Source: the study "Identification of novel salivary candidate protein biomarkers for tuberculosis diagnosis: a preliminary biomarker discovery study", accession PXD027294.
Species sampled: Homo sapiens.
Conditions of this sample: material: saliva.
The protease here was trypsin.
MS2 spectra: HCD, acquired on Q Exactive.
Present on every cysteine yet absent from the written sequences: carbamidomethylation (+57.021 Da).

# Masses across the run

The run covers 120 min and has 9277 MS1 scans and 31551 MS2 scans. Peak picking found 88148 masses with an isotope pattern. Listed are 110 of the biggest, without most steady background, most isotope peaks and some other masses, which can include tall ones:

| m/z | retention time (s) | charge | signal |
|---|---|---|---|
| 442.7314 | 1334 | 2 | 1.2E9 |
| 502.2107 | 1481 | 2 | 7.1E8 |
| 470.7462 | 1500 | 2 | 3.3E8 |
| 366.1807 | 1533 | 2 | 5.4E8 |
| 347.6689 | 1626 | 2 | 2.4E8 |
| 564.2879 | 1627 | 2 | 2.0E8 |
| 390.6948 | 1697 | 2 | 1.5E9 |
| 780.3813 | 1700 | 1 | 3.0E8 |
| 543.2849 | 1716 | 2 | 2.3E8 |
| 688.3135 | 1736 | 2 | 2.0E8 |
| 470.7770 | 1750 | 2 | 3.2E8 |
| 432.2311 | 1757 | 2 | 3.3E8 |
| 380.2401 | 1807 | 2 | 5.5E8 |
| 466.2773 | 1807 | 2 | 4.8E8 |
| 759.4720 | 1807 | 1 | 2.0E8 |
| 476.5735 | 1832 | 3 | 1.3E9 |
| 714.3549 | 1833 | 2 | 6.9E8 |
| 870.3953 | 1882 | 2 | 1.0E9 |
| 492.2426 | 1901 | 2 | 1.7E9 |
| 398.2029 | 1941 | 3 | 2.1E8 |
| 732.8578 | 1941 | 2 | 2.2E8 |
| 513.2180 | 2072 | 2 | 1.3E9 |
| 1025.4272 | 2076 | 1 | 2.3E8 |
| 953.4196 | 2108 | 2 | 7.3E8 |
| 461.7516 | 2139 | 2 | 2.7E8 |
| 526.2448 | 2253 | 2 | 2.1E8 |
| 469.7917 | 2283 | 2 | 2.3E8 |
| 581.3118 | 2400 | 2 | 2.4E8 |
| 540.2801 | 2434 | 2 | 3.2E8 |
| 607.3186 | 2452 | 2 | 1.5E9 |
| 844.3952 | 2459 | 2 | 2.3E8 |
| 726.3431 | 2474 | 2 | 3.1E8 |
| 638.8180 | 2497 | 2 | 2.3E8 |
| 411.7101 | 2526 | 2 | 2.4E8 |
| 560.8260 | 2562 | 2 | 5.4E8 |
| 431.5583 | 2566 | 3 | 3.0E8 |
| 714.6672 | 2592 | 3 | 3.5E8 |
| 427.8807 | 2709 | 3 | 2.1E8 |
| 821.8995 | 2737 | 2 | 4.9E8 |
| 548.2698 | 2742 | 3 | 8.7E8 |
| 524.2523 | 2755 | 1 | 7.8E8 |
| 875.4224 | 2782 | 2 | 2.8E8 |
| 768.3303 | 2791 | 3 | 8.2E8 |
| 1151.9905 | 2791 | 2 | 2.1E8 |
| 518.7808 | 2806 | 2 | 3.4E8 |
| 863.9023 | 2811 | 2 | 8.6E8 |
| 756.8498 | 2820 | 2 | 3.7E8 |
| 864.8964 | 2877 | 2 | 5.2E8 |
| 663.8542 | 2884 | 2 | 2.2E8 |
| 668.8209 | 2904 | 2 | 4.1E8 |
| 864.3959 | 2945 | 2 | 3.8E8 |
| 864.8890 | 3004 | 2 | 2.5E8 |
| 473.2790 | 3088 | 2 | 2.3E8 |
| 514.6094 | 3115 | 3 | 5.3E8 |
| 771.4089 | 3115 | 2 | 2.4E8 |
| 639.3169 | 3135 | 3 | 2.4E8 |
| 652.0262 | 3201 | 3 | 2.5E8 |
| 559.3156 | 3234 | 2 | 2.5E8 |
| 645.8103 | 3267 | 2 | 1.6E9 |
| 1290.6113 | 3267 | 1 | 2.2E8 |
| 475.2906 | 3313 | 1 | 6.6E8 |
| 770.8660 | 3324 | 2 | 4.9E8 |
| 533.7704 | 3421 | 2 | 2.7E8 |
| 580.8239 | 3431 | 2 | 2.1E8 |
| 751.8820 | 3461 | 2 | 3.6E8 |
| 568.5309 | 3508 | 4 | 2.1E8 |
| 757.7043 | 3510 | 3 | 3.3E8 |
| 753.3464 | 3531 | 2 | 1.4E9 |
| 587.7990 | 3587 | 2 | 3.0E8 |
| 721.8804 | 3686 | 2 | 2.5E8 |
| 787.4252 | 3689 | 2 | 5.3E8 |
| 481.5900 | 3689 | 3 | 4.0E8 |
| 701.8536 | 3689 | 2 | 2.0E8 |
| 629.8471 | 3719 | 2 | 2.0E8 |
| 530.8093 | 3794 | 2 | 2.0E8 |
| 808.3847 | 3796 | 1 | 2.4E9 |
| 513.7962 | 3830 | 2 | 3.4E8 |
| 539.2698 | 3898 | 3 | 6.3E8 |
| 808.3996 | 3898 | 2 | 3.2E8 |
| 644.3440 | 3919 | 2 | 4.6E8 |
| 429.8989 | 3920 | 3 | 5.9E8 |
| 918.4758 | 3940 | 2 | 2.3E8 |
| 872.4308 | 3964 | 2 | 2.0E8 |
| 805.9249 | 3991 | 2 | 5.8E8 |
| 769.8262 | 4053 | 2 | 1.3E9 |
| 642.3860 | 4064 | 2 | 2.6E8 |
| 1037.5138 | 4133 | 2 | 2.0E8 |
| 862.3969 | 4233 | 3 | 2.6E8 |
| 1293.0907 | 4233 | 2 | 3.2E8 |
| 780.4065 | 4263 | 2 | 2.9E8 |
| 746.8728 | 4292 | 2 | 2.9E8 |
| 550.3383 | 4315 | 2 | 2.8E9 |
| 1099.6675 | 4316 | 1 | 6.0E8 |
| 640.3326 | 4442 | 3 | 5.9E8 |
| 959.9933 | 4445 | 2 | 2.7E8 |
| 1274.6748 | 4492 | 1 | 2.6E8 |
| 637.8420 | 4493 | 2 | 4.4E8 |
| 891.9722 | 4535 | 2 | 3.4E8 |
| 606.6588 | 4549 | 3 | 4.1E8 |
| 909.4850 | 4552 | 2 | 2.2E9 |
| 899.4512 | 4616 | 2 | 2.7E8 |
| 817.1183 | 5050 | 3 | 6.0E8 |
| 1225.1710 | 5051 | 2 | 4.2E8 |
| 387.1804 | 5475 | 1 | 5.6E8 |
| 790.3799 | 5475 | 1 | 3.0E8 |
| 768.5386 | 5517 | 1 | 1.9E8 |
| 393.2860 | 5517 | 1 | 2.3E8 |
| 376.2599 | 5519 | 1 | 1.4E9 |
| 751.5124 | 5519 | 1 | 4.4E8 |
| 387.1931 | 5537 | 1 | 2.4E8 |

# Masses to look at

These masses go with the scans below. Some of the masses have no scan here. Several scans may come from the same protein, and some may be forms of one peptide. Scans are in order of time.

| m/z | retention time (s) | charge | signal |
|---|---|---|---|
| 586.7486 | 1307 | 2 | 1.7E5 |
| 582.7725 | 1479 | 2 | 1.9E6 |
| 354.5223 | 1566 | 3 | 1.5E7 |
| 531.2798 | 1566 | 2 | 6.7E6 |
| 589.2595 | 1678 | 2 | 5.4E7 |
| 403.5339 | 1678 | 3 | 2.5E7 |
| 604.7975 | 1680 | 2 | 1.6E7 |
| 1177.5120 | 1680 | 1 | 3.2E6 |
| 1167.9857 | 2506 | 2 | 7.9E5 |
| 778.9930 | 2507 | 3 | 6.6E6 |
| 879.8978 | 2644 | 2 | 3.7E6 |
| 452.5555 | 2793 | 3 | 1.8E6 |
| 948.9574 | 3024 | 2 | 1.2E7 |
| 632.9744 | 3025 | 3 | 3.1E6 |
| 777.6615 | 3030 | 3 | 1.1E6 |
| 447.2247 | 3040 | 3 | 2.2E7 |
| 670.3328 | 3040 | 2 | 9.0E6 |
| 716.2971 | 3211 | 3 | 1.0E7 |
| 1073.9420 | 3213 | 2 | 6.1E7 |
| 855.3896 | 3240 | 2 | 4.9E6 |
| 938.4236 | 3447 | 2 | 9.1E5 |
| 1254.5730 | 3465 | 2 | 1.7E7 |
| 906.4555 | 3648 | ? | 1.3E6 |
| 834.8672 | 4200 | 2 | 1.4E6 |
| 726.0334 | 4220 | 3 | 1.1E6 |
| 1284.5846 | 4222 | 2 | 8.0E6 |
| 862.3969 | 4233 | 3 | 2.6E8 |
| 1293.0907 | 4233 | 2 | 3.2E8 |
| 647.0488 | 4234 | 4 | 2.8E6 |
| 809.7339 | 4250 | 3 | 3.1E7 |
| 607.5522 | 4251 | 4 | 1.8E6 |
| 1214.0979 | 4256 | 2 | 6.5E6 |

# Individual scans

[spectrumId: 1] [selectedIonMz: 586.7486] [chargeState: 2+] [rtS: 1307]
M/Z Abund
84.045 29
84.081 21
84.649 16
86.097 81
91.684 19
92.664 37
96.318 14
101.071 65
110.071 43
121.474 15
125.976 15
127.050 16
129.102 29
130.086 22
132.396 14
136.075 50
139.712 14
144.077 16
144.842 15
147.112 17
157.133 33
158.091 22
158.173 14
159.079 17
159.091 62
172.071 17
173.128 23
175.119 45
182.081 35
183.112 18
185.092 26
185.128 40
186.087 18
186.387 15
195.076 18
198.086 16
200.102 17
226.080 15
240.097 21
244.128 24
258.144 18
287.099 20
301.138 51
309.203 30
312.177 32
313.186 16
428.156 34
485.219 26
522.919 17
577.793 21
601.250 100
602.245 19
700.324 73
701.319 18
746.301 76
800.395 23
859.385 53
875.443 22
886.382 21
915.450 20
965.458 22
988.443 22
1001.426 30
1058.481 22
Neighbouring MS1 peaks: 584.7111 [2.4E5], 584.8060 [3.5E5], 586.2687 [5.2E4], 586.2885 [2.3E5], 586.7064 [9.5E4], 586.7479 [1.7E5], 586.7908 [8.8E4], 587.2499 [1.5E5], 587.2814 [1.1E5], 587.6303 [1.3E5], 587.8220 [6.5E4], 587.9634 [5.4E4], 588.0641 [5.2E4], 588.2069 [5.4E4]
Interpreted peaks: 175.119 (y1+), 312.177 (y2+), 601.250 (y4+), 700.324 (y5+), 1001.426 (y7+), 172.071 (b2+), 287.099 (b3+), 158.091 (y1-NH3+), 144.077 (a2+), 84.045 (imm(E-H2O)), 110.071 (imm(H)), 159.091 (imm(W))
First choice: GNDWVCEHR
ID confidence: confident
Other possibilities: none found

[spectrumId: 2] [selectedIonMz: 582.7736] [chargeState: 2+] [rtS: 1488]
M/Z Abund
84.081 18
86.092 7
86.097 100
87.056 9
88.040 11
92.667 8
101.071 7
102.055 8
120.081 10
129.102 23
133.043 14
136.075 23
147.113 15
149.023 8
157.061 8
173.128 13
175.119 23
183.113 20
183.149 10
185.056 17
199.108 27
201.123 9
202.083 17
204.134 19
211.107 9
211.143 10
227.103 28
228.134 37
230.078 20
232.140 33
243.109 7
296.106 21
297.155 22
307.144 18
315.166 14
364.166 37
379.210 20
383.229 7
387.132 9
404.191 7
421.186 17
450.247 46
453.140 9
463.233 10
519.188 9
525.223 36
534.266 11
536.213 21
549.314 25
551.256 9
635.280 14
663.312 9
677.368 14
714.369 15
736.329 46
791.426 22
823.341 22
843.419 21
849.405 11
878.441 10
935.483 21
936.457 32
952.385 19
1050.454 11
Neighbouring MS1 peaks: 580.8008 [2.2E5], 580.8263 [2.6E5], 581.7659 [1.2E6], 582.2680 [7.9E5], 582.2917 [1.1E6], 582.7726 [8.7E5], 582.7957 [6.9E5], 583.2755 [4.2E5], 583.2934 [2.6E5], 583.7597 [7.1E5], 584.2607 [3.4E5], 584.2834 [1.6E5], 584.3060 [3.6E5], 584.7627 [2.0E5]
Interpreted peaks: 175.119 (y1+), 232.140 (y2+), 379.210 (y3+), 450.247 (y4+), 549.314 (y5+), 677.368 (y6+), 791.426 (y7+), 878.441 (y8+), 935.483 (y9+), 230.078 (b2+), 88.040 (a1+), 202.083 (a2+), 87.056 (imm(N)), 101.071 (imm(Q)), 120.081 (imm(F))
First choice: DNGSNQVAFGR
ID confidence: confident
Other possibilities: none found

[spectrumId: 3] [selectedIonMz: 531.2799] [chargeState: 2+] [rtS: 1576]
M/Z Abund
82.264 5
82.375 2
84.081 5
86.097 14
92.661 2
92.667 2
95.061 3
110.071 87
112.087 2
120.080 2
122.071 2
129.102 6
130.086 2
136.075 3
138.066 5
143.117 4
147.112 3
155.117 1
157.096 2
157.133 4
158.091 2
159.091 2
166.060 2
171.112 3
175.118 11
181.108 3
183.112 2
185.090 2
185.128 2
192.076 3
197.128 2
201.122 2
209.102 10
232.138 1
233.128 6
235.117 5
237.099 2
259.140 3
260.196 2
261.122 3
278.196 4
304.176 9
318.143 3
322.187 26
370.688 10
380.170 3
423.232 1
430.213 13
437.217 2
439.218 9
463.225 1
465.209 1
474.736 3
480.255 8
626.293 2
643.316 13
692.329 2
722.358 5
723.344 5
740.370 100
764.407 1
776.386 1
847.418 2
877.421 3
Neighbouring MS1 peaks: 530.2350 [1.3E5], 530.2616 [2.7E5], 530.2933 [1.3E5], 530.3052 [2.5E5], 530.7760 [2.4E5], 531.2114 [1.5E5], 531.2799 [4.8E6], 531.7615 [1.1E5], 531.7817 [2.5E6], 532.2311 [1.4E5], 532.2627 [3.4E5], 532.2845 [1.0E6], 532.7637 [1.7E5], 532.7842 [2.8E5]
Interpreted peaks: 175.118 (y1+), 423.232 (y3+), 480.255 (y4+), 643.316 (y5+), 740.370 (y6+), 370.688 (y6++), 877.421 (y7+), 439.218 (y7++), 474.736 (y8++), 185.128 (b2+), 322.187 (b3+), 158.091 (y1-NH3+), 259.140 (y2-NH3+), 463.225 (y4-NH3+), 626.293 (y5-NH3+), 722.358 (y6-H2O+), 723.344 (y6-NH3+), 430.213 (y7-H2O++), 304.176 (b3-H2O+), 157.133 (a2+), 181.108 (AH-CO internal), 209.102 (AH internal), 233.128 (PY-CO internal), 235.117 (HP internal), 261.122 (PY internal), 318.143 (PYG internal), 465.209 (PYGF internal), 86.097 (imm(L/I)), 110.071 (imm(H)), 112.087 (imm(R-NH3)), 120.080 (imm(F)), 136.075 (imm(Y))
First choice: LAHPYGFTR
ID confidence: confident
Other possibilities: none found

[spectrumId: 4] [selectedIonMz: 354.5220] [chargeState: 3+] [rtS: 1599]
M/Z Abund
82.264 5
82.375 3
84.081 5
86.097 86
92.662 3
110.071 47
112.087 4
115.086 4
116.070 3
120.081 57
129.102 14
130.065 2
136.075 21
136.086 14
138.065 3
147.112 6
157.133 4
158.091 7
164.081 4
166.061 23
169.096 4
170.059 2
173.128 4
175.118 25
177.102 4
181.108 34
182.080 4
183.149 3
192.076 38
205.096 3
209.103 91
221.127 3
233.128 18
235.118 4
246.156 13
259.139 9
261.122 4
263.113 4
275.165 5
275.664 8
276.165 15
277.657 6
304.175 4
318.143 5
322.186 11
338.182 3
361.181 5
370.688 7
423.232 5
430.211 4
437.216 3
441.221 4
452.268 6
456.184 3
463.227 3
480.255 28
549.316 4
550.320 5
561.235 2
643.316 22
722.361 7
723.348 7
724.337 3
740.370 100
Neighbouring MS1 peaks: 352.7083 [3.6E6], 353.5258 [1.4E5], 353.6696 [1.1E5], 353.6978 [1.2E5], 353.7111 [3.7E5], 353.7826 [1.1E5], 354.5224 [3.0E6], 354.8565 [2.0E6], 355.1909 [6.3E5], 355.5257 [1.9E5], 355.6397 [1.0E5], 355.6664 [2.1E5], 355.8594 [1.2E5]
The same neutral mass as scan 3, at another charge and at about the same time. The peaks in common include scan 3's b3+, y1+, y3+, y4+, y5+, y6+ and y6++.
Interpreted peaks: 175.118 (y1+), 276.165 (y2+), 423.232 (y3+), 480.255 (y4+), 643.316 (y5+), 740.370 (y6+), 370.688 (y6++), 322.186 (b3+), 158.091 (y1-NH3+), 259.139 (y2-NH3+), 463.227 (y4-NH3+), 722.361 (y6-H2O+), 723.348 (y6-NH3+), 430.211 (y7-H2O++), 304.175 (b3-H2O+), 157.133 (a2+), 177.102 (GF-CO internal), 181.108 (AH-CO internal), 205.096 (GF internal), 209.103 (AH internal), 233.128 (PY-CO internal), 235.118 (HP internal), 261.122 (PY internal), 318.143 (PYG internal), 86.097 (imm(L/I)), 110.071 (imm(H)), 112.087 (imm(R-NH3)), 120.081 (imm(F)), 136.075 (imm(Y))
First choice: LAHPYGFTR
ID confidence: confident
Other possibilities: none found

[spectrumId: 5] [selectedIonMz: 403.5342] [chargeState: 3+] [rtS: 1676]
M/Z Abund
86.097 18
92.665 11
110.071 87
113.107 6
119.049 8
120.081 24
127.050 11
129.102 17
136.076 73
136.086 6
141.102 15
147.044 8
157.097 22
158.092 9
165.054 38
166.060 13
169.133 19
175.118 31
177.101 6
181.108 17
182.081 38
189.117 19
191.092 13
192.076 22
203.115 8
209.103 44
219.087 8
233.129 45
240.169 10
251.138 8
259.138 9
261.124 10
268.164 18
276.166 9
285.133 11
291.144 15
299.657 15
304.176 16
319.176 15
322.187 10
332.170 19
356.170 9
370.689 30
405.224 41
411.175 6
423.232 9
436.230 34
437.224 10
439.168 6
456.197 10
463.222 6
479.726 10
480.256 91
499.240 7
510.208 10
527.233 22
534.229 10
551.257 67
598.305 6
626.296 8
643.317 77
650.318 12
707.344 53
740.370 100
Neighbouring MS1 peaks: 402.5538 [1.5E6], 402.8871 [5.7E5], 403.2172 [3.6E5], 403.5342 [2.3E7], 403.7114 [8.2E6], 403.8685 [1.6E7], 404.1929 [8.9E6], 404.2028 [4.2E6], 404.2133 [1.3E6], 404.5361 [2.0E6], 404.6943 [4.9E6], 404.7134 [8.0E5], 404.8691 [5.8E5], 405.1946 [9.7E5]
Against scan 3, the neutral mass is about 147.04 Da heavier. Shared peaks include scan 3's y1+, y3+, y4+, y5+, y6+ and y6++.
Interpreted peaks: 175.118 (y1+), 276.166 (y2+), 423.232 (y3+), 480.256 (y4+), 643.317 (y5+), 740.370 (y6+), 370.689 (y6++), 261.124 (b2+), 158.092 (y1-NH3+), 259.138 (y2-NH3+), 405.224 (y3-H2O+), 203.115 (y3-H2O++), 626.296 (y5-NH3+), 268.164 (b3-CH4SO+), 356.170 (b6-H2O++), 233.129 (a2+), 181.108 (AH-CO internal), 209.103 (AH internal), 322.187 (LAH internal), 86.097 (imm(L/I)), 110.071 (imm(H)), 120.081 (imm(F)), 136.076 (imm(Y))
First choice: M[+15.9949]LAHPYGFTR
ID confidence: confident
Other possibilities: none found

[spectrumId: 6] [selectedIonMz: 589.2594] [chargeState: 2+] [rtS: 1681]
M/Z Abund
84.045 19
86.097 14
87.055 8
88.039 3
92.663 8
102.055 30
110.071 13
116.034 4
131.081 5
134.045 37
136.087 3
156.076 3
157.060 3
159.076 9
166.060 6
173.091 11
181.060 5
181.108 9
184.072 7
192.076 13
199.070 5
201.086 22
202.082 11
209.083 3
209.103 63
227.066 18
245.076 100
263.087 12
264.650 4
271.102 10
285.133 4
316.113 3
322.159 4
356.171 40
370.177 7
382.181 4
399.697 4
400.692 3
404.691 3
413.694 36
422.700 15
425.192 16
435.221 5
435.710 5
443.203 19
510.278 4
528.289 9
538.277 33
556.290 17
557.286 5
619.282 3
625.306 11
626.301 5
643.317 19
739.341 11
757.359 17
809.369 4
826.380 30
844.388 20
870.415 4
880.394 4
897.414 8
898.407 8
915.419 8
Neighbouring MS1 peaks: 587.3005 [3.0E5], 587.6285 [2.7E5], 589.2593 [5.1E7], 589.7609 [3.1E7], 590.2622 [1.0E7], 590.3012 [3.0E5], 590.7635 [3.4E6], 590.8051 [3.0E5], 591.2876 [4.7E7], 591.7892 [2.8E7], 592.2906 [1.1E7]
Interpreted peaks: 134.045 (y1+), 263.087 (y2+), 209.103 (b2+), 356.171 (b3+), 443.203 (b4+), 556.290 (b5+), 643.317 (b6+), 322.159 (b6++), 757.359 (b7+), 844.388 (b8+), 422.700 (b8++), 116.034 (y1-H2O+), 245.076 (y2-H2O+), 316.113 (y3-H2O+), 425.192 (b4-H2O+), 538.277 (b5-H2O+), 625.306 (b6-H2O+), 370.177 (b7-H2O++), 826.380 (b8-H2O+), 413.694 (b8-H2O++), 897.414 (b9-H2O+), 898.407 (b9-NH3+), 181.108 (a2+), 528.289 (a5+), 131.081 (SA-CO internal), 159.076 (SA internal), 173.091 (AE-CO internal), 184.072 (SN-H2O internal), 201.086 (AE internal), 202.082 (SN internal), 285.133 (HF internal), 435.221 (FSIS internal), 84.045 (imm(E-H2O)), 86.097 (imm(L/I)), 87.055 (imm(N)), 88.039 (imm(D)), 102.055 (imm(E)), 110.071 (imm(H))
First choice: AHFSISNSAED
ID confidence: confident
Other possibilities: none found

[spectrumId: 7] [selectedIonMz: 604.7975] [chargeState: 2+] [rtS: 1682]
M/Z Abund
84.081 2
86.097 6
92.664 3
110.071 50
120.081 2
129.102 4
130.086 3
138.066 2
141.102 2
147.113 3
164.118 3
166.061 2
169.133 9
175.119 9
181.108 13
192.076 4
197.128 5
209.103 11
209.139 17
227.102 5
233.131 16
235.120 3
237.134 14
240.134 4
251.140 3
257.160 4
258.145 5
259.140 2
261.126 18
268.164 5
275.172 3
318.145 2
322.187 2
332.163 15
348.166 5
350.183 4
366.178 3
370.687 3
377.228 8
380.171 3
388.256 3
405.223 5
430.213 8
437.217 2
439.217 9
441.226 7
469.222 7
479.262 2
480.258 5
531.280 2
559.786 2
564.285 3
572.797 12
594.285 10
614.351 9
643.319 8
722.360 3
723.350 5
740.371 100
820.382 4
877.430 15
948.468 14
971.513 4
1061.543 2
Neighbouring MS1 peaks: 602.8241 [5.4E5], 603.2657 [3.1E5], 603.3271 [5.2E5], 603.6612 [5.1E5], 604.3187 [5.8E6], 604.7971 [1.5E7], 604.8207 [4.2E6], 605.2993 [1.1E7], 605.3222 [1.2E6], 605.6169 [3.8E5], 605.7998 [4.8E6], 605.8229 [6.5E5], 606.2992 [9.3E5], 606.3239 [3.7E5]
The same neutral mass as scan 5, in a different charge state and at about the same time. The peaks in common include scan 5's b2+, y1+, y4+, y5+, y6+ and y6++.
Interpreted peaks: 175.119 (y1+), 480.258 (y4+), 643.319 (y5+), 740.371 (y6+), 370.687 (y6++), 877.430 (y7+), 439.217 (y7++), 948.468 (y8+), 1061.543 (y9+), 531.280 (y9++), 261.126 (b2+), 332.163 (b3+), 469.222 (b4+), 259.140 (y2-NH3+), 405.223 (y3-H2O+), 722.360 (y6-H2O+), 723.350 (y6-NH3+), 430.213 (y7-H2O++), 197.128 (b2-CH4SO+), 268.164 (b3-CH4SO+), 233.131 (a2+), 441.226 (a4+), 572.797 (prec-CH4SO++), 181.108 (AH-CO internal), 209.103 (AH internal), 235.120 (HP internal), 318.145 (PYG internal), 322.187 (LAH internal), 86.097 (imm(L/I)), 110.071 (imm(H)), 120.081 (imm(F))
First choice: M[+15.9949]LAHPYGFTR
ID confidence: confident
Other possibilities: none found

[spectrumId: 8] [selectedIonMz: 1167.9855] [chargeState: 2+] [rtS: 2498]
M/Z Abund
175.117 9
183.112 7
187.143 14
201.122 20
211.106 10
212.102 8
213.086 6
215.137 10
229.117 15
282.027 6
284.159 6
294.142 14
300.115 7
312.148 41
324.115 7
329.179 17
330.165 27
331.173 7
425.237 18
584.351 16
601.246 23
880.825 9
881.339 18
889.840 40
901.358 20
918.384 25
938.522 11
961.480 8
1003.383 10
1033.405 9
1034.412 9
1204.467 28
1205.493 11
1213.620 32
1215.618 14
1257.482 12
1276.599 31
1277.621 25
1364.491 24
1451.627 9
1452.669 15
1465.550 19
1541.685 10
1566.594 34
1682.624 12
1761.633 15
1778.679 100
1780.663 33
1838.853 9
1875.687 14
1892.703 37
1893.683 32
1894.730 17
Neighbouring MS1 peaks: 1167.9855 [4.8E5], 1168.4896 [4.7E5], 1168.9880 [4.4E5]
Interpreted peaks: 175.117 (y1+), 601.246 (y4+), 918.384 (y6+), 1033.405 (y7+), 1204.467 (y9+), 1364.491 (y10+), 1465.550 (y11+), 1566.594 (y12+), 1778.679 (y14+), 889.840 (y14++), 1892.703 (y15+), 229.117 (b2+), 330.165 (b3+), 1894.730 (b16+), 901.358 (y6-NH3+), 1761.633 (y14-NH3+), 880.825 (y14-H2O++), 881.339 (y14-NH3++), 1875.687 (y15-NH3+), 211.106 (b2-H2O+), 312.148 (b3-H2O+), 425.237 (b4-H2O+), 201.122 (a2+), 187.143 (TI-CO internal), 212.102 (NP internal), 213.086 (PD internal), 215.137 (TI internal), 329.179 (TIN internal), 1034.412 (y7+ 13C)
First choice: EVTINPDTTCGNDW[+31.9898]VCEHR
ID confidence: probable
Other possibilities: none found

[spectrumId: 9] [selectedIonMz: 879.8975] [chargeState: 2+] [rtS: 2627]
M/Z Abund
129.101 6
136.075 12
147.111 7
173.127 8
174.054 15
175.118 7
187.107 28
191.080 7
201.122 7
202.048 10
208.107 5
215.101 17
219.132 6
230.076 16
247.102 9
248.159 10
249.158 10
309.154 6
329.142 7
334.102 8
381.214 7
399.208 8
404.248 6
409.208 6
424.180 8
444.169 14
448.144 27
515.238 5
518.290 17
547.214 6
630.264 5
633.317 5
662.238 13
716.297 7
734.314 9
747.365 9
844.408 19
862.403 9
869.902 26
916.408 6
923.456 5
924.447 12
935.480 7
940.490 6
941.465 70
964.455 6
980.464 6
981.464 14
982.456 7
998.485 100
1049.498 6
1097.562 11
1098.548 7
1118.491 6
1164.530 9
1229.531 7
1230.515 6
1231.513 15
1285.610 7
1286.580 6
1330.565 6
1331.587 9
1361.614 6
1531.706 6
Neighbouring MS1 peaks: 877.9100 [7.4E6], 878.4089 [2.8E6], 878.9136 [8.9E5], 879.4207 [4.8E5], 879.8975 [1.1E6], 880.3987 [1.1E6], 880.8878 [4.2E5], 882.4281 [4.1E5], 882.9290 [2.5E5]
Interpreted peaks: 147.111 (y1+), 248.159 (y2+), 404.248 (y4+), 518.290 (y5+), 633.317 (y6+), 747.365 (y7+), 844.408 (y8+), 941.465 (y9+), 998.485 (y10+), 1097.562 (y11+), 215.101 (b2+), 329.142 (b3+), 444.169 (b4+), 662.238 (b5+), 129.101 (y1-H2O+), 923.456 (y9-H2O+), 981.464 (y10-NH3+), 187.107 (a2+), 173.127 (VT-CO internal), 201.122 (VT internal), 230.076 (ND internal), 309.154 (PPN internal), 334.102 (DW[+31.9898] internal), 424.180 (PPND internal), 448.144 (NDW[+31.9898] internal), 547.214 (VNDW[+31.9898] internal)
First choice: DVNDW[+31.9898]VGPPNDNGVTK
ID confidence: probable
Other possibilities: none found

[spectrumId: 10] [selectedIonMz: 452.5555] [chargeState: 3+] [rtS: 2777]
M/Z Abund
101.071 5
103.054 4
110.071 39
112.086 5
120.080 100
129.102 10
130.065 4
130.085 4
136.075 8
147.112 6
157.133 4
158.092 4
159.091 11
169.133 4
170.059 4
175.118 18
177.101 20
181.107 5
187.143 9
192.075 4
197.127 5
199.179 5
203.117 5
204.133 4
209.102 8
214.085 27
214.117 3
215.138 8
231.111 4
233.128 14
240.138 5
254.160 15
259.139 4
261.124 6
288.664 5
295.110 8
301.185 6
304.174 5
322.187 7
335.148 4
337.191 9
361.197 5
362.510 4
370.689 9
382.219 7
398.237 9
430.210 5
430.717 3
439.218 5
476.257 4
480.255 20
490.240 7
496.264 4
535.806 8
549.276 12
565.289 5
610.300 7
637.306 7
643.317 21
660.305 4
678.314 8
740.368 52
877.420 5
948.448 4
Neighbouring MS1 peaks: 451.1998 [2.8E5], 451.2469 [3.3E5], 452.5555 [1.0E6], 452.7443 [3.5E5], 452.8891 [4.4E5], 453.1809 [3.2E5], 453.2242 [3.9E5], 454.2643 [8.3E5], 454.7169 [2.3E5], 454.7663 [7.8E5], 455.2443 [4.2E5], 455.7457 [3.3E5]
Compared with scan 5, the neutral mass is about 147.06 Da heavier. Shared peaks include scan 5's y1+, y4+, y5+, y6+ and y6++.
Interpreted peaks: 175.118 (y1+), 480.255 (y4+), 643.317 (y5+), 740.368 (y6+), 370.689 (y6++), 877.420 (y7+), 439.218 (y7++), 295.110 (b2+), 158.092 (y1-NH3+), 259.139 (y2-NH3+), 203.117 (y3-H2O++), 430.210 (y7-H2O++), 231.111 (b2-CH4SO+), 181.107 (AH-CO internal), 209.102 (AH internal), 261.124 (M[+15.9949]L internal), 322.187 (LAH internal), 110.071 (imm(H)), 112.086 (imm(R-NH3)), 120.080 (imm(F)), 136.075 (imm(Y))
First choice: FM[+15.9949]LAHPYGFTR
ID confidence: confident
Other possibilities: none found

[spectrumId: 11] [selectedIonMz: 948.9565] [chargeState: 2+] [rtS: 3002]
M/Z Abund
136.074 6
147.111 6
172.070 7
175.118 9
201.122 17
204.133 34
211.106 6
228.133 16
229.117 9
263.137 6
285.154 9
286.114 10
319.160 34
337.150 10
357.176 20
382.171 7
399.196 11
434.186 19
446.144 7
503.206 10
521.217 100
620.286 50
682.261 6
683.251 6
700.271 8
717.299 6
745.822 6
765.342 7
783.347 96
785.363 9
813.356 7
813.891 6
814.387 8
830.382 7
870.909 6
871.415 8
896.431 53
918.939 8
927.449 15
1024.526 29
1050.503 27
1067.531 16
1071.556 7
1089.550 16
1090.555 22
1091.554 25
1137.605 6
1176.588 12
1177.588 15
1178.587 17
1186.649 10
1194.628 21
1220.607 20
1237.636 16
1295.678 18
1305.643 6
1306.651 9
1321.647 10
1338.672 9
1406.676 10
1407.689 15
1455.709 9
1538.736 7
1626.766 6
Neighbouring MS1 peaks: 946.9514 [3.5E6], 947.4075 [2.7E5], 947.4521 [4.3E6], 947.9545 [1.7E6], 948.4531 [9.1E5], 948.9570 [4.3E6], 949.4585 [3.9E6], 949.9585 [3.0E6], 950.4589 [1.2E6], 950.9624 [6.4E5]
Interpreted peaks: 147.111 (y1+), 204.133 (y2+), 319.160 (y3+), 434.186 (y4+), 521.217 (y5+), 620.286 (y6+), 783.347 (y7+), 896.431 (y8+), 1067.531 (y9+), 1237.636 (y11+), 1338.672 (y12+), 228.133 (b2+), 285.154 (b3+), 399.196 (b4+), 717.299 (b7+), 830.382 (b8+), 503.206 (y5-H2O+), 765.342 (y7-H2O+), 1050.503 (y9-NH3+), 1220.607 (y11-NH3+), 1321.647 (y12-NH3+), 211.106 (b2-NH3+), 382.171 (b4-NH3+), 700.271 (b7-NH3+), 813.356 (b8-NH3+), 172.070 (NG internal), 263.137 (YV internal), 286.114 (NGN internal), 446.144 (NGNC internal), 136.074 (imm(Y))
First choice: INGNCTGIK[+43.0058]IYVSDDGK
ID confidence: probable
Other possibilities: none found

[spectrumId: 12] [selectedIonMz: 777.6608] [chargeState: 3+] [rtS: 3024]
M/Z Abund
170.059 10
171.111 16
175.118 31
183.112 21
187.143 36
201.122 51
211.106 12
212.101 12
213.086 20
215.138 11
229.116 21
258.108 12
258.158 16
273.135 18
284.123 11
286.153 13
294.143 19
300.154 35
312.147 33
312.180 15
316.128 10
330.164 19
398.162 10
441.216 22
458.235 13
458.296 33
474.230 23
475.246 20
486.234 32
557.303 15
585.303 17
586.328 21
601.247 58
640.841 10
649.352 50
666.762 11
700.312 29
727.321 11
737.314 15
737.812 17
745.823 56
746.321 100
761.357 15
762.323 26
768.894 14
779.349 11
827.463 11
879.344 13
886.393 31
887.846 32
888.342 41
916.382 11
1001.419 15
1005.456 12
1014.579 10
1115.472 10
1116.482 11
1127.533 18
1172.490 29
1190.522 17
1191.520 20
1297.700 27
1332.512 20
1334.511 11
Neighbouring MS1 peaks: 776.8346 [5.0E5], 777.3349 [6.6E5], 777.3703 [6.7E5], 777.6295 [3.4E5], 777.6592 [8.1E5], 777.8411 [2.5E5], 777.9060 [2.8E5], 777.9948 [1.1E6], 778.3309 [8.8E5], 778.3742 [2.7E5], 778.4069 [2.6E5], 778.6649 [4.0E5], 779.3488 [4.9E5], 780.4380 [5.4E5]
Interpreted peaks: 175.118 (y1+), 312.180 (y2+), 441.216 (y3+), 601.247 (y4+), 700.312 (y5+), 886.393 (y6+), 1001.419 (y7+), 1115.472 (y8+), 1172.490 (y9+), 1332.512 (y10+), 666.762 (y10++), 887.846 (y14++), 229.116 (b2+), 330.164 (b3+), 879.344 (y14-NH3++), 211.106 (b2-H2O+), 201.122 (a2+), 888.342 (y14++ 13C), 1116.482 (y8+ 13C)
First choice: EVTINPDT[+27.9949]TCGNDWVCEHR
ID confidence: possible
Other possibilities: EVTINPDTT[+27.9949]CGNDWVCEHR (possible)

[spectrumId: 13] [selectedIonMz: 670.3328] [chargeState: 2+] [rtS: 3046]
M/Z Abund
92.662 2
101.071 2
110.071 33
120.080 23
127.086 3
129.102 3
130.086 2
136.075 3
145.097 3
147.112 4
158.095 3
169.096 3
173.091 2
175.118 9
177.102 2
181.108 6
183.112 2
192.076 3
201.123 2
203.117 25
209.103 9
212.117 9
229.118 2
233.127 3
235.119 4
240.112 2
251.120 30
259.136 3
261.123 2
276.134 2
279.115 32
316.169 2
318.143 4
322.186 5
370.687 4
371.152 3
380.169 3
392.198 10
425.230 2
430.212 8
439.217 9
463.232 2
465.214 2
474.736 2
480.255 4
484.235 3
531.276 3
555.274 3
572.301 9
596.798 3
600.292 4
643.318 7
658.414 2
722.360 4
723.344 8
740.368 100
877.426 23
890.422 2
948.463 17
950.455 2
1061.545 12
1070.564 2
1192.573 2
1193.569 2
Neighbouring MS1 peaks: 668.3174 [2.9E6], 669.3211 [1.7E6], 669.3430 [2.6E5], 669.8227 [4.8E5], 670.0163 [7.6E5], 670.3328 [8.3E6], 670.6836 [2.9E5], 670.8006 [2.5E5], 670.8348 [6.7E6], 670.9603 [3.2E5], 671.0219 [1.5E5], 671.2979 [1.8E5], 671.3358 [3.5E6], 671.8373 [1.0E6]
Relative to scan 10, this peptide measures about 15.99 Da lighter. The peaks in common include scan 10's y1+, y4+, y5+, y6+, y6++, y7+ and y7++. Moved by the same mass: that scan's b2+ to 279.115.
Interpreted peaks: 175.118 (y1+), 480.255 (y4+), 643.318 (y5+), 740.368 (y6+), 370.687 (y6++), 877.426 (y7+), 439.217 (y7++), 948.463 (y8+), 474.736 (y8++), 1061.545 (y9+), 531.276 (y9++), 596.798 (y10++), 279.115 (b2+), 392.198 (b3+), 463.232 (b4+), 600.292 (b5+), 259.136 (y2-NH3+), 722.360 (y6-H2O+), 723.344 (y6-NH3+), 430.212 (y7-H2O++), 251.120 (a2+), 572.301 (a5+), 181.108 (AH-CO internal), 209.103 (AH internal), 233.127 (PY-CO internal), 235.119 (HP internal), 261.123 (PY internal), 316.169 (MLA internal), 318.143 (PYG internal), 322.186 (LAH internal), 465.214 (PYGF internal), 110.071 (imm(H)), 120.080 (imm(F)), 136.075 (imm(Y))
First choice: FMLAHPYGFTR
ID confidence: confident
Other possibilities: none found

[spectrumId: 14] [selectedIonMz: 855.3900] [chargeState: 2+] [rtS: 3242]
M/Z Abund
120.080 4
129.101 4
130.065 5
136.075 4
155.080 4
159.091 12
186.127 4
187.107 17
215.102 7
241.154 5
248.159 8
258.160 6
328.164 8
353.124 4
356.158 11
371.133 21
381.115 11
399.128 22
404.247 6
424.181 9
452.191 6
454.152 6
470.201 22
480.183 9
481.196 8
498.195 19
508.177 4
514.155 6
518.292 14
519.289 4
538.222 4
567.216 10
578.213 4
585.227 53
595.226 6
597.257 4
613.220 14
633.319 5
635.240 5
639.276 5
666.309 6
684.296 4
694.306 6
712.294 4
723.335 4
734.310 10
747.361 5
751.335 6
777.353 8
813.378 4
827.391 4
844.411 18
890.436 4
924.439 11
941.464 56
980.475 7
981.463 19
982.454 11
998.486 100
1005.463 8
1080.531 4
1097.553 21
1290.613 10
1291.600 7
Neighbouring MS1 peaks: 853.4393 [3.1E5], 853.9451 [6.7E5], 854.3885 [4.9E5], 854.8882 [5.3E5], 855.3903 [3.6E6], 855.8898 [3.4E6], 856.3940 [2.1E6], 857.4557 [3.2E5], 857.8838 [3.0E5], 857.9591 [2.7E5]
Compared with scan 9, this peptide measures about 49.02 Da lighter. Recurring here: that scan's y4+, y5+, y6+, y7+, y8+, y9+, y10+ and y11+. Shifted by that mass: that scan's b5+ to 613.220.
Interpreted peaks: 248.159 (y2+), 404.247 (y4+), 518.292 (y5+), 633.319 (y6+), 747.361 (y7+), 844.411 (y8+), 941.464 (y9+), 998.486 (y10+), 1097.553 (y11+), 215.102 (b2+), 613.220 (b5+), 712.294 (b6+), 129.101 (y1-H2O+), 827.391 (y8-NH3+), 924.439 (y9-NH3+), 980.475 (y10-H2O+), 981.463 (y10-NH3+), 1080.531 (y11-NH3+), 187.107 (a2+), 585.227 (a5+), 684.296 (a6+), 155.080 (GP internal), 399.128 (N[-17.0265]DW internal), 424.181 (PPND internal), 498.195 (VN[-17.0265]DW internal), 538.222 (PPNDN internal), 597.257 (PNDNGV internal), 159.091 (imm(W))
First choice: DVN[-17.0265]DWVGPPNDNGVTK
ID confidence: likely
Other possibilities: none found

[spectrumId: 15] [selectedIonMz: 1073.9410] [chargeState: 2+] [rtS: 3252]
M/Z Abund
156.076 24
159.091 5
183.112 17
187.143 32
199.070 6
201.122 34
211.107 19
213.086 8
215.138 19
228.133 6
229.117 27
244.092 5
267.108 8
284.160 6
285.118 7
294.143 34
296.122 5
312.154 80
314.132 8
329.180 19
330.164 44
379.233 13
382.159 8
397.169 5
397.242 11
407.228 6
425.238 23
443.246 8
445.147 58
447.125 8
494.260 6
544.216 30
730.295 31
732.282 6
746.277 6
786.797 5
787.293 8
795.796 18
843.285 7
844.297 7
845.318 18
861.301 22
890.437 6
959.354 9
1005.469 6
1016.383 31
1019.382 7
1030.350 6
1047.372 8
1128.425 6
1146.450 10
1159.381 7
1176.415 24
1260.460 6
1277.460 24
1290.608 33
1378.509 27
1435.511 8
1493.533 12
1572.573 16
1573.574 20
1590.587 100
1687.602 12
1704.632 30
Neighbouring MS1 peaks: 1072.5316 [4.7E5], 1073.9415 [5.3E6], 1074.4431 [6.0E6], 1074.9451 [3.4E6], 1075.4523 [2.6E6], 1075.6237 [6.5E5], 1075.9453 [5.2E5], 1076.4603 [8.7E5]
Compared with scan 8, this peptide measures about 188.09 Da lighter. Shared peaks include that scan's b2+ and b3+. Shifted by that mass: scan 8's y6+ to 730.295 (y5+ here), y7+ to 845.318 (y6+ here), y9+ to 1016.383 (y8+ here), y10+ to 1176.415 (y9+ here), y11+ to 1277.460 (y10+ here).
Interpreted peaks: 156.076 (y1+), 285.118 (y2+), 445.147 (y3+), 544.216 (y4+), 730.295 (y5+), 845.318 (y6+), 959.354 (y7+), 1016.383 (y8+), 1176.415 (y9+), 1277.460 (y10+), 1378.509 (y11+), 1493.533 (y12+), 1590.587 (y13+), 795.796 (y13++), 1704.632 (y14+), 229.117 (b2+), 330.164 (b3+), 443.246 (b4+), 267.108 (y2-H2O+), 1159.381 (y9-NH3+), 1572.573 (y13-H2O+), 786.797 (y13-H2O++), 1687.602 (y14-NH3+), 844.297 (y14-NH3++), 211.107 (b2-H2O+), 312.154 (b3-H2O+), 425.238 (b4-H2O+), 201.122 (a2+), 187.143 (TI-CO internal), 213.086 (PD internal), 215.138 (TI internal), 228.133 (IN internal), 296.122 (PDT-H2O internal), 314.132 (PDT internal), 329.180 (TIN internal), 447.125 (CGND internal), 159.091 (imm(W)), 787.293 (y13-H2O++ 13C), 1573.574 (y13-H2O+ 13C)
First choice: EVTINPDTTCGNDWVCEH
ID confidence: confident
Other possibilities: none found

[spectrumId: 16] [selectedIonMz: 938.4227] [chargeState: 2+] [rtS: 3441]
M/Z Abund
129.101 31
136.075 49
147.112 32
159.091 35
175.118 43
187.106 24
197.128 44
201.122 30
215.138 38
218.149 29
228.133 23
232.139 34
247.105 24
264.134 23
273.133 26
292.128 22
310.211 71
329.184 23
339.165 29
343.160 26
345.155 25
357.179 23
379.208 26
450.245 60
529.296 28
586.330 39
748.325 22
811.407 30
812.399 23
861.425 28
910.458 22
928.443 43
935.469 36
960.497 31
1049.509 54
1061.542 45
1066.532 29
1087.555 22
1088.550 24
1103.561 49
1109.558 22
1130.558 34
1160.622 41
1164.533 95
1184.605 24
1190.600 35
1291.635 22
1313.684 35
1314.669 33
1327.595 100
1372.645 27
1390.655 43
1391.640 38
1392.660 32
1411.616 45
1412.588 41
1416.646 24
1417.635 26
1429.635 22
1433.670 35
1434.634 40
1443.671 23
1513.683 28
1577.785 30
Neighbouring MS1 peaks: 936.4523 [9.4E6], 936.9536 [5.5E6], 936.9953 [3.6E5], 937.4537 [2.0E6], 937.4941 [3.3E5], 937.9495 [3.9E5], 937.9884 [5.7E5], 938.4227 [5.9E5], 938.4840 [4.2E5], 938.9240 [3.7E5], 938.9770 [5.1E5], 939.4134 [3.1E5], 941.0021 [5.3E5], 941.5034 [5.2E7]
Relative to scan 2, this peptide measures about 711.30 Da heavier. Shared peaks include scan 2's y1+, y2+, y3+, y4+ and y9+.
Interpreted peaks: 175.118 (y1+), 232.139 (y2+), 379.208 (y3+), 450.245 (y4+), 935.469 (y9+), 1049.509 (y10+), 1164.533 (y11+), 1327.595 (y12+), 1513.683 (y13+), 861.425 (y8-NH3+), 345.155 (b3-H2O+), 136.075 (imm(Y)), 159.091 (imm(W))
First choice: FTNWYDNGSNQVAFGR
ID confidence: confident
Other possibilities: none found

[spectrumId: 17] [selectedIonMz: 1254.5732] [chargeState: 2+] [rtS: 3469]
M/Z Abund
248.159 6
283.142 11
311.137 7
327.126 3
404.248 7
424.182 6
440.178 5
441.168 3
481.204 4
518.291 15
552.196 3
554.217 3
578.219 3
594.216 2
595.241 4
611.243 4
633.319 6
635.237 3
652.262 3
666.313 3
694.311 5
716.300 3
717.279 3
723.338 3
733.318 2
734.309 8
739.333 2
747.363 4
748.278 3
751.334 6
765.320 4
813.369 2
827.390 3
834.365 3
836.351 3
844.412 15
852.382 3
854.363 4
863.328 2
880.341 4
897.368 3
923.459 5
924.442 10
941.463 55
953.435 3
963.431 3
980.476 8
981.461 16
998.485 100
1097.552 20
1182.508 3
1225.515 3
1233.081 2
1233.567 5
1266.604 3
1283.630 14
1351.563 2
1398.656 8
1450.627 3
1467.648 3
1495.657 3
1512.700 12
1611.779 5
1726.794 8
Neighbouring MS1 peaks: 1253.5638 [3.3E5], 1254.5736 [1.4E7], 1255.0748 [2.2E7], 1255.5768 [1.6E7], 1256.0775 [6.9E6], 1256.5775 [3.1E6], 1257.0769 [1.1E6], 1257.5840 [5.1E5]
Interpreted peaks: nothing assigned
First choice: unidentified

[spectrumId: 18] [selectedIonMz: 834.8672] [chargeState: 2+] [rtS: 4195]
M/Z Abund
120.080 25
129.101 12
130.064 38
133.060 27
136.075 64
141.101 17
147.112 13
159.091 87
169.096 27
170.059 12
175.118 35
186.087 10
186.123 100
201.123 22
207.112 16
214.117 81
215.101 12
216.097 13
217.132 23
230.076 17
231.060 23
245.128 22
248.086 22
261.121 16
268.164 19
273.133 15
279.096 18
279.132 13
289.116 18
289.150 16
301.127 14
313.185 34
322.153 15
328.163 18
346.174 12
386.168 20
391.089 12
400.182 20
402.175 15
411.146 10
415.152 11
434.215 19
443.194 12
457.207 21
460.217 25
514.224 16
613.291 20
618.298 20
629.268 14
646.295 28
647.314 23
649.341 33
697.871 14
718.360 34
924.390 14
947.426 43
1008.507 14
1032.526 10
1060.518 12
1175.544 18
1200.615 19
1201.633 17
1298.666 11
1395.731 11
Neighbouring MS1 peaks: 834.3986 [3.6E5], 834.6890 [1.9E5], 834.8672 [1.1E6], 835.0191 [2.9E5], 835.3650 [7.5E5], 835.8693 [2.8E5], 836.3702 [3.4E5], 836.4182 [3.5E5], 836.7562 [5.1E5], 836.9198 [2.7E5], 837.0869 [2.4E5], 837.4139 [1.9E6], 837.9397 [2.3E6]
Interpreted peaks: 133.060 (y1+), 248.086 (y2+), 411.146 (y3+), 214.117 (b2+), 313.185 (b3+), 613.291 (b6+), 230.076 (y2-H2O+), 231.060 (y2-NH3+), 186.123 (a2+), 328.163 (PFT-H2O internal), 346.174 (PFT internal), 400.182 (VDGQ internal), 402.175 (TNW internal), 460.217 (PFTN internal), 646.295 (PFTNW internal), 120.080 (imm(F)), 136.075 (imm(Y)), 159.091 (imm(W))
First choice: NVVDGQPFTNWYDN
ID confidence: probable
Other possibilities: none found

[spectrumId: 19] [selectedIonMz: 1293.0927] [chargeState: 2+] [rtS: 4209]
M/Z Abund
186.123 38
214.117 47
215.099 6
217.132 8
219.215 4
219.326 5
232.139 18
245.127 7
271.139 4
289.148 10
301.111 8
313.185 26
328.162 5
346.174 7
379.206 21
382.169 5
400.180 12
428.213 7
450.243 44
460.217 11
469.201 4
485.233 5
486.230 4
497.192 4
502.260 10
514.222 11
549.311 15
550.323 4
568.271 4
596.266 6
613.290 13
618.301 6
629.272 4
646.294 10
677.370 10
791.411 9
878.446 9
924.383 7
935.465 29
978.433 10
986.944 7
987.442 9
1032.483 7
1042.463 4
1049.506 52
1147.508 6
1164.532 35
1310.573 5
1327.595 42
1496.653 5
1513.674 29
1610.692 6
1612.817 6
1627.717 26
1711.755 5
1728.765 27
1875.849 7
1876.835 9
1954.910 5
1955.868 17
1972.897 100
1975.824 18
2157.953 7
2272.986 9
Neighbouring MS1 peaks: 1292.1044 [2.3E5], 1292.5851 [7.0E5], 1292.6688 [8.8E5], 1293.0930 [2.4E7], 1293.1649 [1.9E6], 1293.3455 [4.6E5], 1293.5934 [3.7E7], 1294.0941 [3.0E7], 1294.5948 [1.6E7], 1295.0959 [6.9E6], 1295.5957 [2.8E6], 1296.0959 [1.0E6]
Compared with scan 16, the neutral mass is about 709.34 Da heavier. Shared peaks include scan 16's y2+, y3+, y4+, y9+, y10+, y11+, y12+ and y13+.
Interpreted peaks: 232.139 (y2+), 379.206 (y3+), 450.243 (y4+), 549.311 (y5+), 677.370 (y6+), 791.411 (y7+), 878.446 (y8+), 935.465 (y9+), 1049.506 (y10+), 1164.532 (y11+), 1327.595 (y12+), 1513.674 (y13+), 1627.717 (y14+), 1728.765 (y15+), 1972.897 (y17+), 986.944 (y17++), 2157.953 (y19+), 2272.986 (y20+), 214.117 (b2+), 313.185 (b3+), 428.213 (b4+), 485.233 (b5+), 613.290 (b6+), 1032.483 (y10-NH3+), 1147.508 (y11-NH3+), 1310.573 (y12-NH3+), 1496.653 (y13-NH3+), 1610.692 (y14-NH3+), 1955.868 (y17-NH3+), 978.433 (y17-NH3++), 1042.463 (y18-NH3++), 596.266 (b6-NH3+), 186.123 (a2+), 217.132 (PF-CO internal), 245.127 (PF internal), 301.111 (DGQ internal), 328.162 (PFT-H2O internal), 346.174 (PFT internal), 400.180 (VDGQ internal), 460.217 (PFTN internal), 646.294 (PFTNW internal), 987.442 (y17++ 13C)
First choice: NVVDGQPFTNWYDNGSNQVAFGR
ID confidence: confident
Other possibilities: none found

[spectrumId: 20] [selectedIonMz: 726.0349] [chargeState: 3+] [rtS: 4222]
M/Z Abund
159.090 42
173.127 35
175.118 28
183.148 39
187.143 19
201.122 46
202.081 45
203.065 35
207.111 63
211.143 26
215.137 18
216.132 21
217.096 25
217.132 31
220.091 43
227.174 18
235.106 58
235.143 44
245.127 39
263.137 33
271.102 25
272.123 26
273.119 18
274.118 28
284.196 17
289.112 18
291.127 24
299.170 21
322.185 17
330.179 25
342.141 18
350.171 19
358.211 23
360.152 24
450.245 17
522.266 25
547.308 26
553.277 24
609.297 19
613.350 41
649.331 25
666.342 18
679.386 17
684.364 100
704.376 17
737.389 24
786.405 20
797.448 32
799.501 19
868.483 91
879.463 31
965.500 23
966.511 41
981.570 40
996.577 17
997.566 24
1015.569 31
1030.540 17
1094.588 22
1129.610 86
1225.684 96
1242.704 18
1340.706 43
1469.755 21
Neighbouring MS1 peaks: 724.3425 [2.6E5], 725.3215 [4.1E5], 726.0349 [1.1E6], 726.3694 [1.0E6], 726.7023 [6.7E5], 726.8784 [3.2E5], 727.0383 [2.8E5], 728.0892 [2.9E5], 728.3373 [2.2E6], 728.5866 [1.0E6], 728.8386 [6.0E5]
Interpreted peaks: 547.308 (y5+), 684.364 (y6+), 797.448 (y7+), 868.483 (y8+), 981.570 (y9+), 1225.684 (y11+), 613.350 (y11++), 1340.706 (y12+), 1469.755 (y13+), 235.106 (b2+), 217.096 (b2-H2O+), 330.179 (b3-H2O+), 207.111 (a2+), 271.102 (SNS-H2O internal), 273.119 (NSA internal), 289.112 (SNS internal), 322.185 (AIH internal), 358.211 (PFI internal), 360.152 (DPF internal), 679.386 (PFIAIH internal)
First choice: FSISNSAEDPFIAIHAESKL
ID confidence: probable
Other possibilities: none found

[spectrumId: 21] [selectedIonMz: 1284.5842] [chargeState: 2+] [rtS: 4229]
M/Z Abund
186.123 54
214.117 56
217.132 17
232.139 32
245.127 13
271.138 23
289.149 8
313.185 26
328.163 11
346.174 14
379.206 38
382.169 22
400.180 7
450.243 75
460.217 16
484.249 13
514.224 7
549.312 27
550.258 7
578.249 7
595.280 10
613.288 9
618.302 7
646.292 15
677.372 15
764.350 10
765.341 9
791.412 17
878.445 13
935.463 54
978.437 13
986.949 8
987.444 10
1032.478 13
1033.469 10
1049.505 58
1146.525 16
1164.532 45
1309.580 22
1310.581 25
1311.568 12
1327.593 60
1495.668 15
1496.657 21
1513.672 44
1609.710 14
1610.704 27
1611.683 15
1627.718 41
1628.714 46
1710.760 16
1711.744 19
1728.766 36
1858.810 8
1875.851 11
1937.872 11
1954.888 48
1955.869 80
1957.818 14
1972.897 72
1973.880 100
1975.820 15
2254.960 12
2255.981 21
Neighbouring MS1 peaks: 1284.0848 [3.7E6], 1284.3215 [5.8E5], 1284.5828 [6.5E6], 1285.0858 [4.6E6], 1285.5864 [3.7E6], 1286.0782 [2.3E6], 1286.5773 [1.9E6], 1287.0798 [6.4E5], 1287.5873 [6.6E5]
Interpreted peaks: 232.139 (y2+), 379.206 (y3+), 450.243 (y4+), 549.312 (y5+), 677.372 (y6+), 791.412 (y7+), 878.445 (y8+), 935.463 (y9+), 1049.505 (y10+), 1164.532 (y11+), 1327.593 (y12+), 1513.672 (y13+), 1711.744 (y15+), 1858.810 (y16+), 1955.869 (y17+), 978.437 (y17++), 214.117 (b2+), 313.185 (b3+), 613.288 (b6+), 1032.478 (y10-NH3+), 1146.525 (y11-H2O+), 1309.580 (y12-H2O+), 1495.668 (y13-H2O+), 1496.657 (y13-NH3+), 595.280 (b6-H2O+), 186.123 (a2+), 217.132 (PF-CO internal), 245.127 (PF internal), 328.163 (PFT-H2O internal), 346.174 (PFT internal), 400.180 (VDGQ internal), 1310.581 (y12-H2O+ 13C)
First choice: NVVDGQPFTN[-17.0265]WYDNGSNQVAFGR
ID confidence: unlikely
Other possibilities: NVVDGQ[-17.0265]PFTNWYDNGSNQVAFGR (unlikely)

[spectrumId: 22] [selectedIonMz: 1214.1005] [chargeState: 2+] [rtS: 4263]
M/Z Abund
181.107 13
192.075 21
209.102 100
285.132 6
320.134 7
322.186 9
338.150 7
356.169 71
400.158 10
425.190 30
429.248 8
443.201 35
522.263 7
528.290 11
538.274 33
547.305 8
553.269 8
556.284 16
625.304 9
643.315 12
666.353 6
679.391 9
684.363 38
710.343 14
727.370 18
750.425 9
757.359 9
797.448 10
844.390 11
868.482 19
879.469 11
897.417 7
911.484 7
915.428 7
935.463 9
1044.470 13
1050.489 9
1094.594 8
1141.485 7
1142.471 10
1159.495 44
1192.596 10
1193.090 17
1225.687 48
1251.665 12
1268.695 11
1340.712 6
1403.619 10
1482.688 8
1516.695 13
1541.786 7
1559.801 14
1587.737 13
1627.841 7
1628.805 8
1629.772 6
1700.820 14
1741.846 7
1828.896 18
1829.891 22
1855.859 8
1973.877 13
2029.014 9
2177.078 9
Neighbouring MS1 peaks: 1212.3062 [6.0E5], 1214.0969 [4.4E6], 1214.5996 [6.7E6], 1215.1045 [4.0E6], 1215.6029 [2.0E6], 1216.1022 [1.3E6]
Compared with scan 6, the neutral mass is about 1249.68 Da heavier. The peaks in common include that scan's b2+, b3+, b4+, b5+, b6+, b7+ and b8+.
Interpreted peaks: 727.370 (y6+), 911.484 (y8+), 1268.695 (y11+), 209.102 (b2+), 356.169 (b3+), 443.201 (b4+), 556.284 (b5+), 643.315 (b6+), 757.359 (b7+), 844.390 (b8+), 915.428 (b9+), 1044.470 (b10+), 1159.495 (b11+), 1403.619 (b13+), 1516.695 (b14+), 1587.737 (b15+), 1700.820 (b16+), 710.343 (y6-NH3+), 1251.665 (y11-NH3+), 425.190 (b4-H2O+), 538.274 (b5-H2O+), 625.304 (b6-H2O+), 897.417 (b9-H2O+), 1141.485 (b11-H2O+), 1142.471 (b11-NH3+), 181.107 (a2+), 528.290 (a5+), 285.132 (HF internal), 322.186 (AIH internal), 429.248 (PFIA internal), 679.391 (PFIAIH internal)
First choice: AHFSISNSAEDPFIAIHAESK[+43.0058]L
ID confidence: probable
Other possibilities: none found

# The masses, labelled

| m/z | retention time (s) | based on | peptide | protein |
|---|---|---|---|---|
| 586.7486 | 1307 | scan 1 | GNDWVCEHR | AMY1A (or a close relative) |
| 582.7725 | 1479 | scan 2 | DNGSNQVAFGR | AMY1A (or a close relative) |
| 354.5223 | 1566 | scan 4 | LAHPYGFTR | AMY1A (or a close relative) |
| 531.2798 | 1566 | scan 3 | LAHPYGFTR | AMY1A (or a close relative) |
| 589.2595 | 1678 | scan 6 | AHFSISNSAED | AMY1A (or a close relative) |
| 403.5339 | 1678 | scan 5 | M[+15.9949]LAHPYGFTR | AMY1A (or a close relative) |
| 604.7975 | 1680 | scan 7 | M[+15.9949]LAHPYGFTR | AMY1A (or a close relative) |
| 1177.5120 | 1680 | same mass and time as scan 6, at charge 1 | AHFSISNSAED | AMY1A (or a close relative) |
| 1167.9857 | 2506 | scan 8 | EVTINPDTTCGNDW[+31.9898]VCEHR | AMY1A (or a close relative) |
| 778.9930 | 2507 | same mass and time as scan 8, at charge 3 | EVTINPDTTCGNDW[+31.9898]VCEHR | AMY1A (or a close relative) |
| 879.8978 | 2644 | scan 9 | DVNDW[+31.9898]VGPPNDNGVTK | AMY1A |
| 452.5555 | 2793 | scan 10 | FM[+15.9949]LAHPYGFTR | AMY1A (or a close relative) |
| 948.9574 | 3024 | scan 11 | INGNCTGIK[+43.0058]IYVSDDGK | AMY1A (or a close relative) |
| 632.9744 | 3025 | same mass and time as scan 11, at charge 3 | INGNCTGIK[+43.0058]IYVSDDGK | AMY1A (or a close relative) |
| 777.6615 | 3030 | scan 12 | EVTINPDT[+27.9949]TCGNDWVCEHR (site uncertain) | AMY1A (or a close relative) |
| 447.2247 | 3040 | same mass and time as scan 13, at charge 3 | FMLAHPYGFTR | AMY1A (or a close relative) |
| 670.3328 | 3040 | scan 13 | FMLAHPYGFTR | AMY1A (or a close relative) |
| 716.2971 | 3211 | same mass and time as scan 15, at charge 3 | EVTINPDTTCGNDWVCEH | AMY1A (or a close relative) |
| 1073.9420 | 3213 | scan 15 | EVTINPDTTCGNDWVCEH | AMY1A (or a close relative) |
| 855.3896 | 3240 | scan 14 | DVN[-17.0265]DWVGPPNDNGVTK (uncertain) | AMY1A, if the peptide is right |
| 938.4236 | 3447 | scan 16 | FTNWYDNGSNQVAFGR | AMY1A (or a close relative) |
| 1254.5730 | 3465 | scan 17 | not assigned | - |
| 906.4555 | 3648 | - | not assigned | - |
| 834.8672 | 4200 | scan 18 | NVVDGQPFTNWYDN | AMY1A (or a close relative) |
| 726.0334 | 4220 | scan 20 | FSISNSAEDPFIAIHAESKL | AMY1A (or a close relative) |
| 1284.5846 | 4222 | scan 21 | NVVDGQPFTN[-17.0265]WYDNGSNQVAFGR (only a guess) | AMY1A (or a close relative), if the peptide is right |
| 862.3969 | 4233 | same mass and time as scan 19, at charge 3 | NVVDGQPFTNWYDNGSNQVAFGR | AMY1A (or a close relative) |
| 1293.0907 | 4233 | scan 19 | NVVDGQPFTNWYDNGSNQVAFGR | AMY1A (or a close relative) |
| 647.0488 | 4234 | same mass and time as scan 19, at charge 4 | NVVDGQPFTNWYDNGSNQVAFGR | AMY1A (or a close relative) |
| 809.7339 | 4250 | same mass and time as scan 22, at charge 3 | AHFSISNSAEDPFIAIHAESK[+43.0058]L | AMY1A (or a close relative) |
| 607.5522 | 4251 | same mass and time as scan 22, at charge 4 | AHFSISNSAEDPFIAIHAESK[+43.0058]L | AMY1A (or a close relative) |
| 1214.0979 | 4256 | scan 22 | AHFSISNSAEDPFIAIHAESK[+43.0058]L | AMY1A (or a close relative) |

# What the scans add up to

- Scans 1, 2, 3, 4, 5, 6, 7, 8, 9, 10, 11, 12, 13, 15, 16, 18, 19, 20 and 22: 15 peptides of Alpha-amylase 1A (AMY1A, P0DUB6). These scans cover residues 342-352, 368-402, 414-436 and 473-511 of its 511 residues. 14 of the peptides could also come from a close relative. Scans 14 and 21 may belong here too.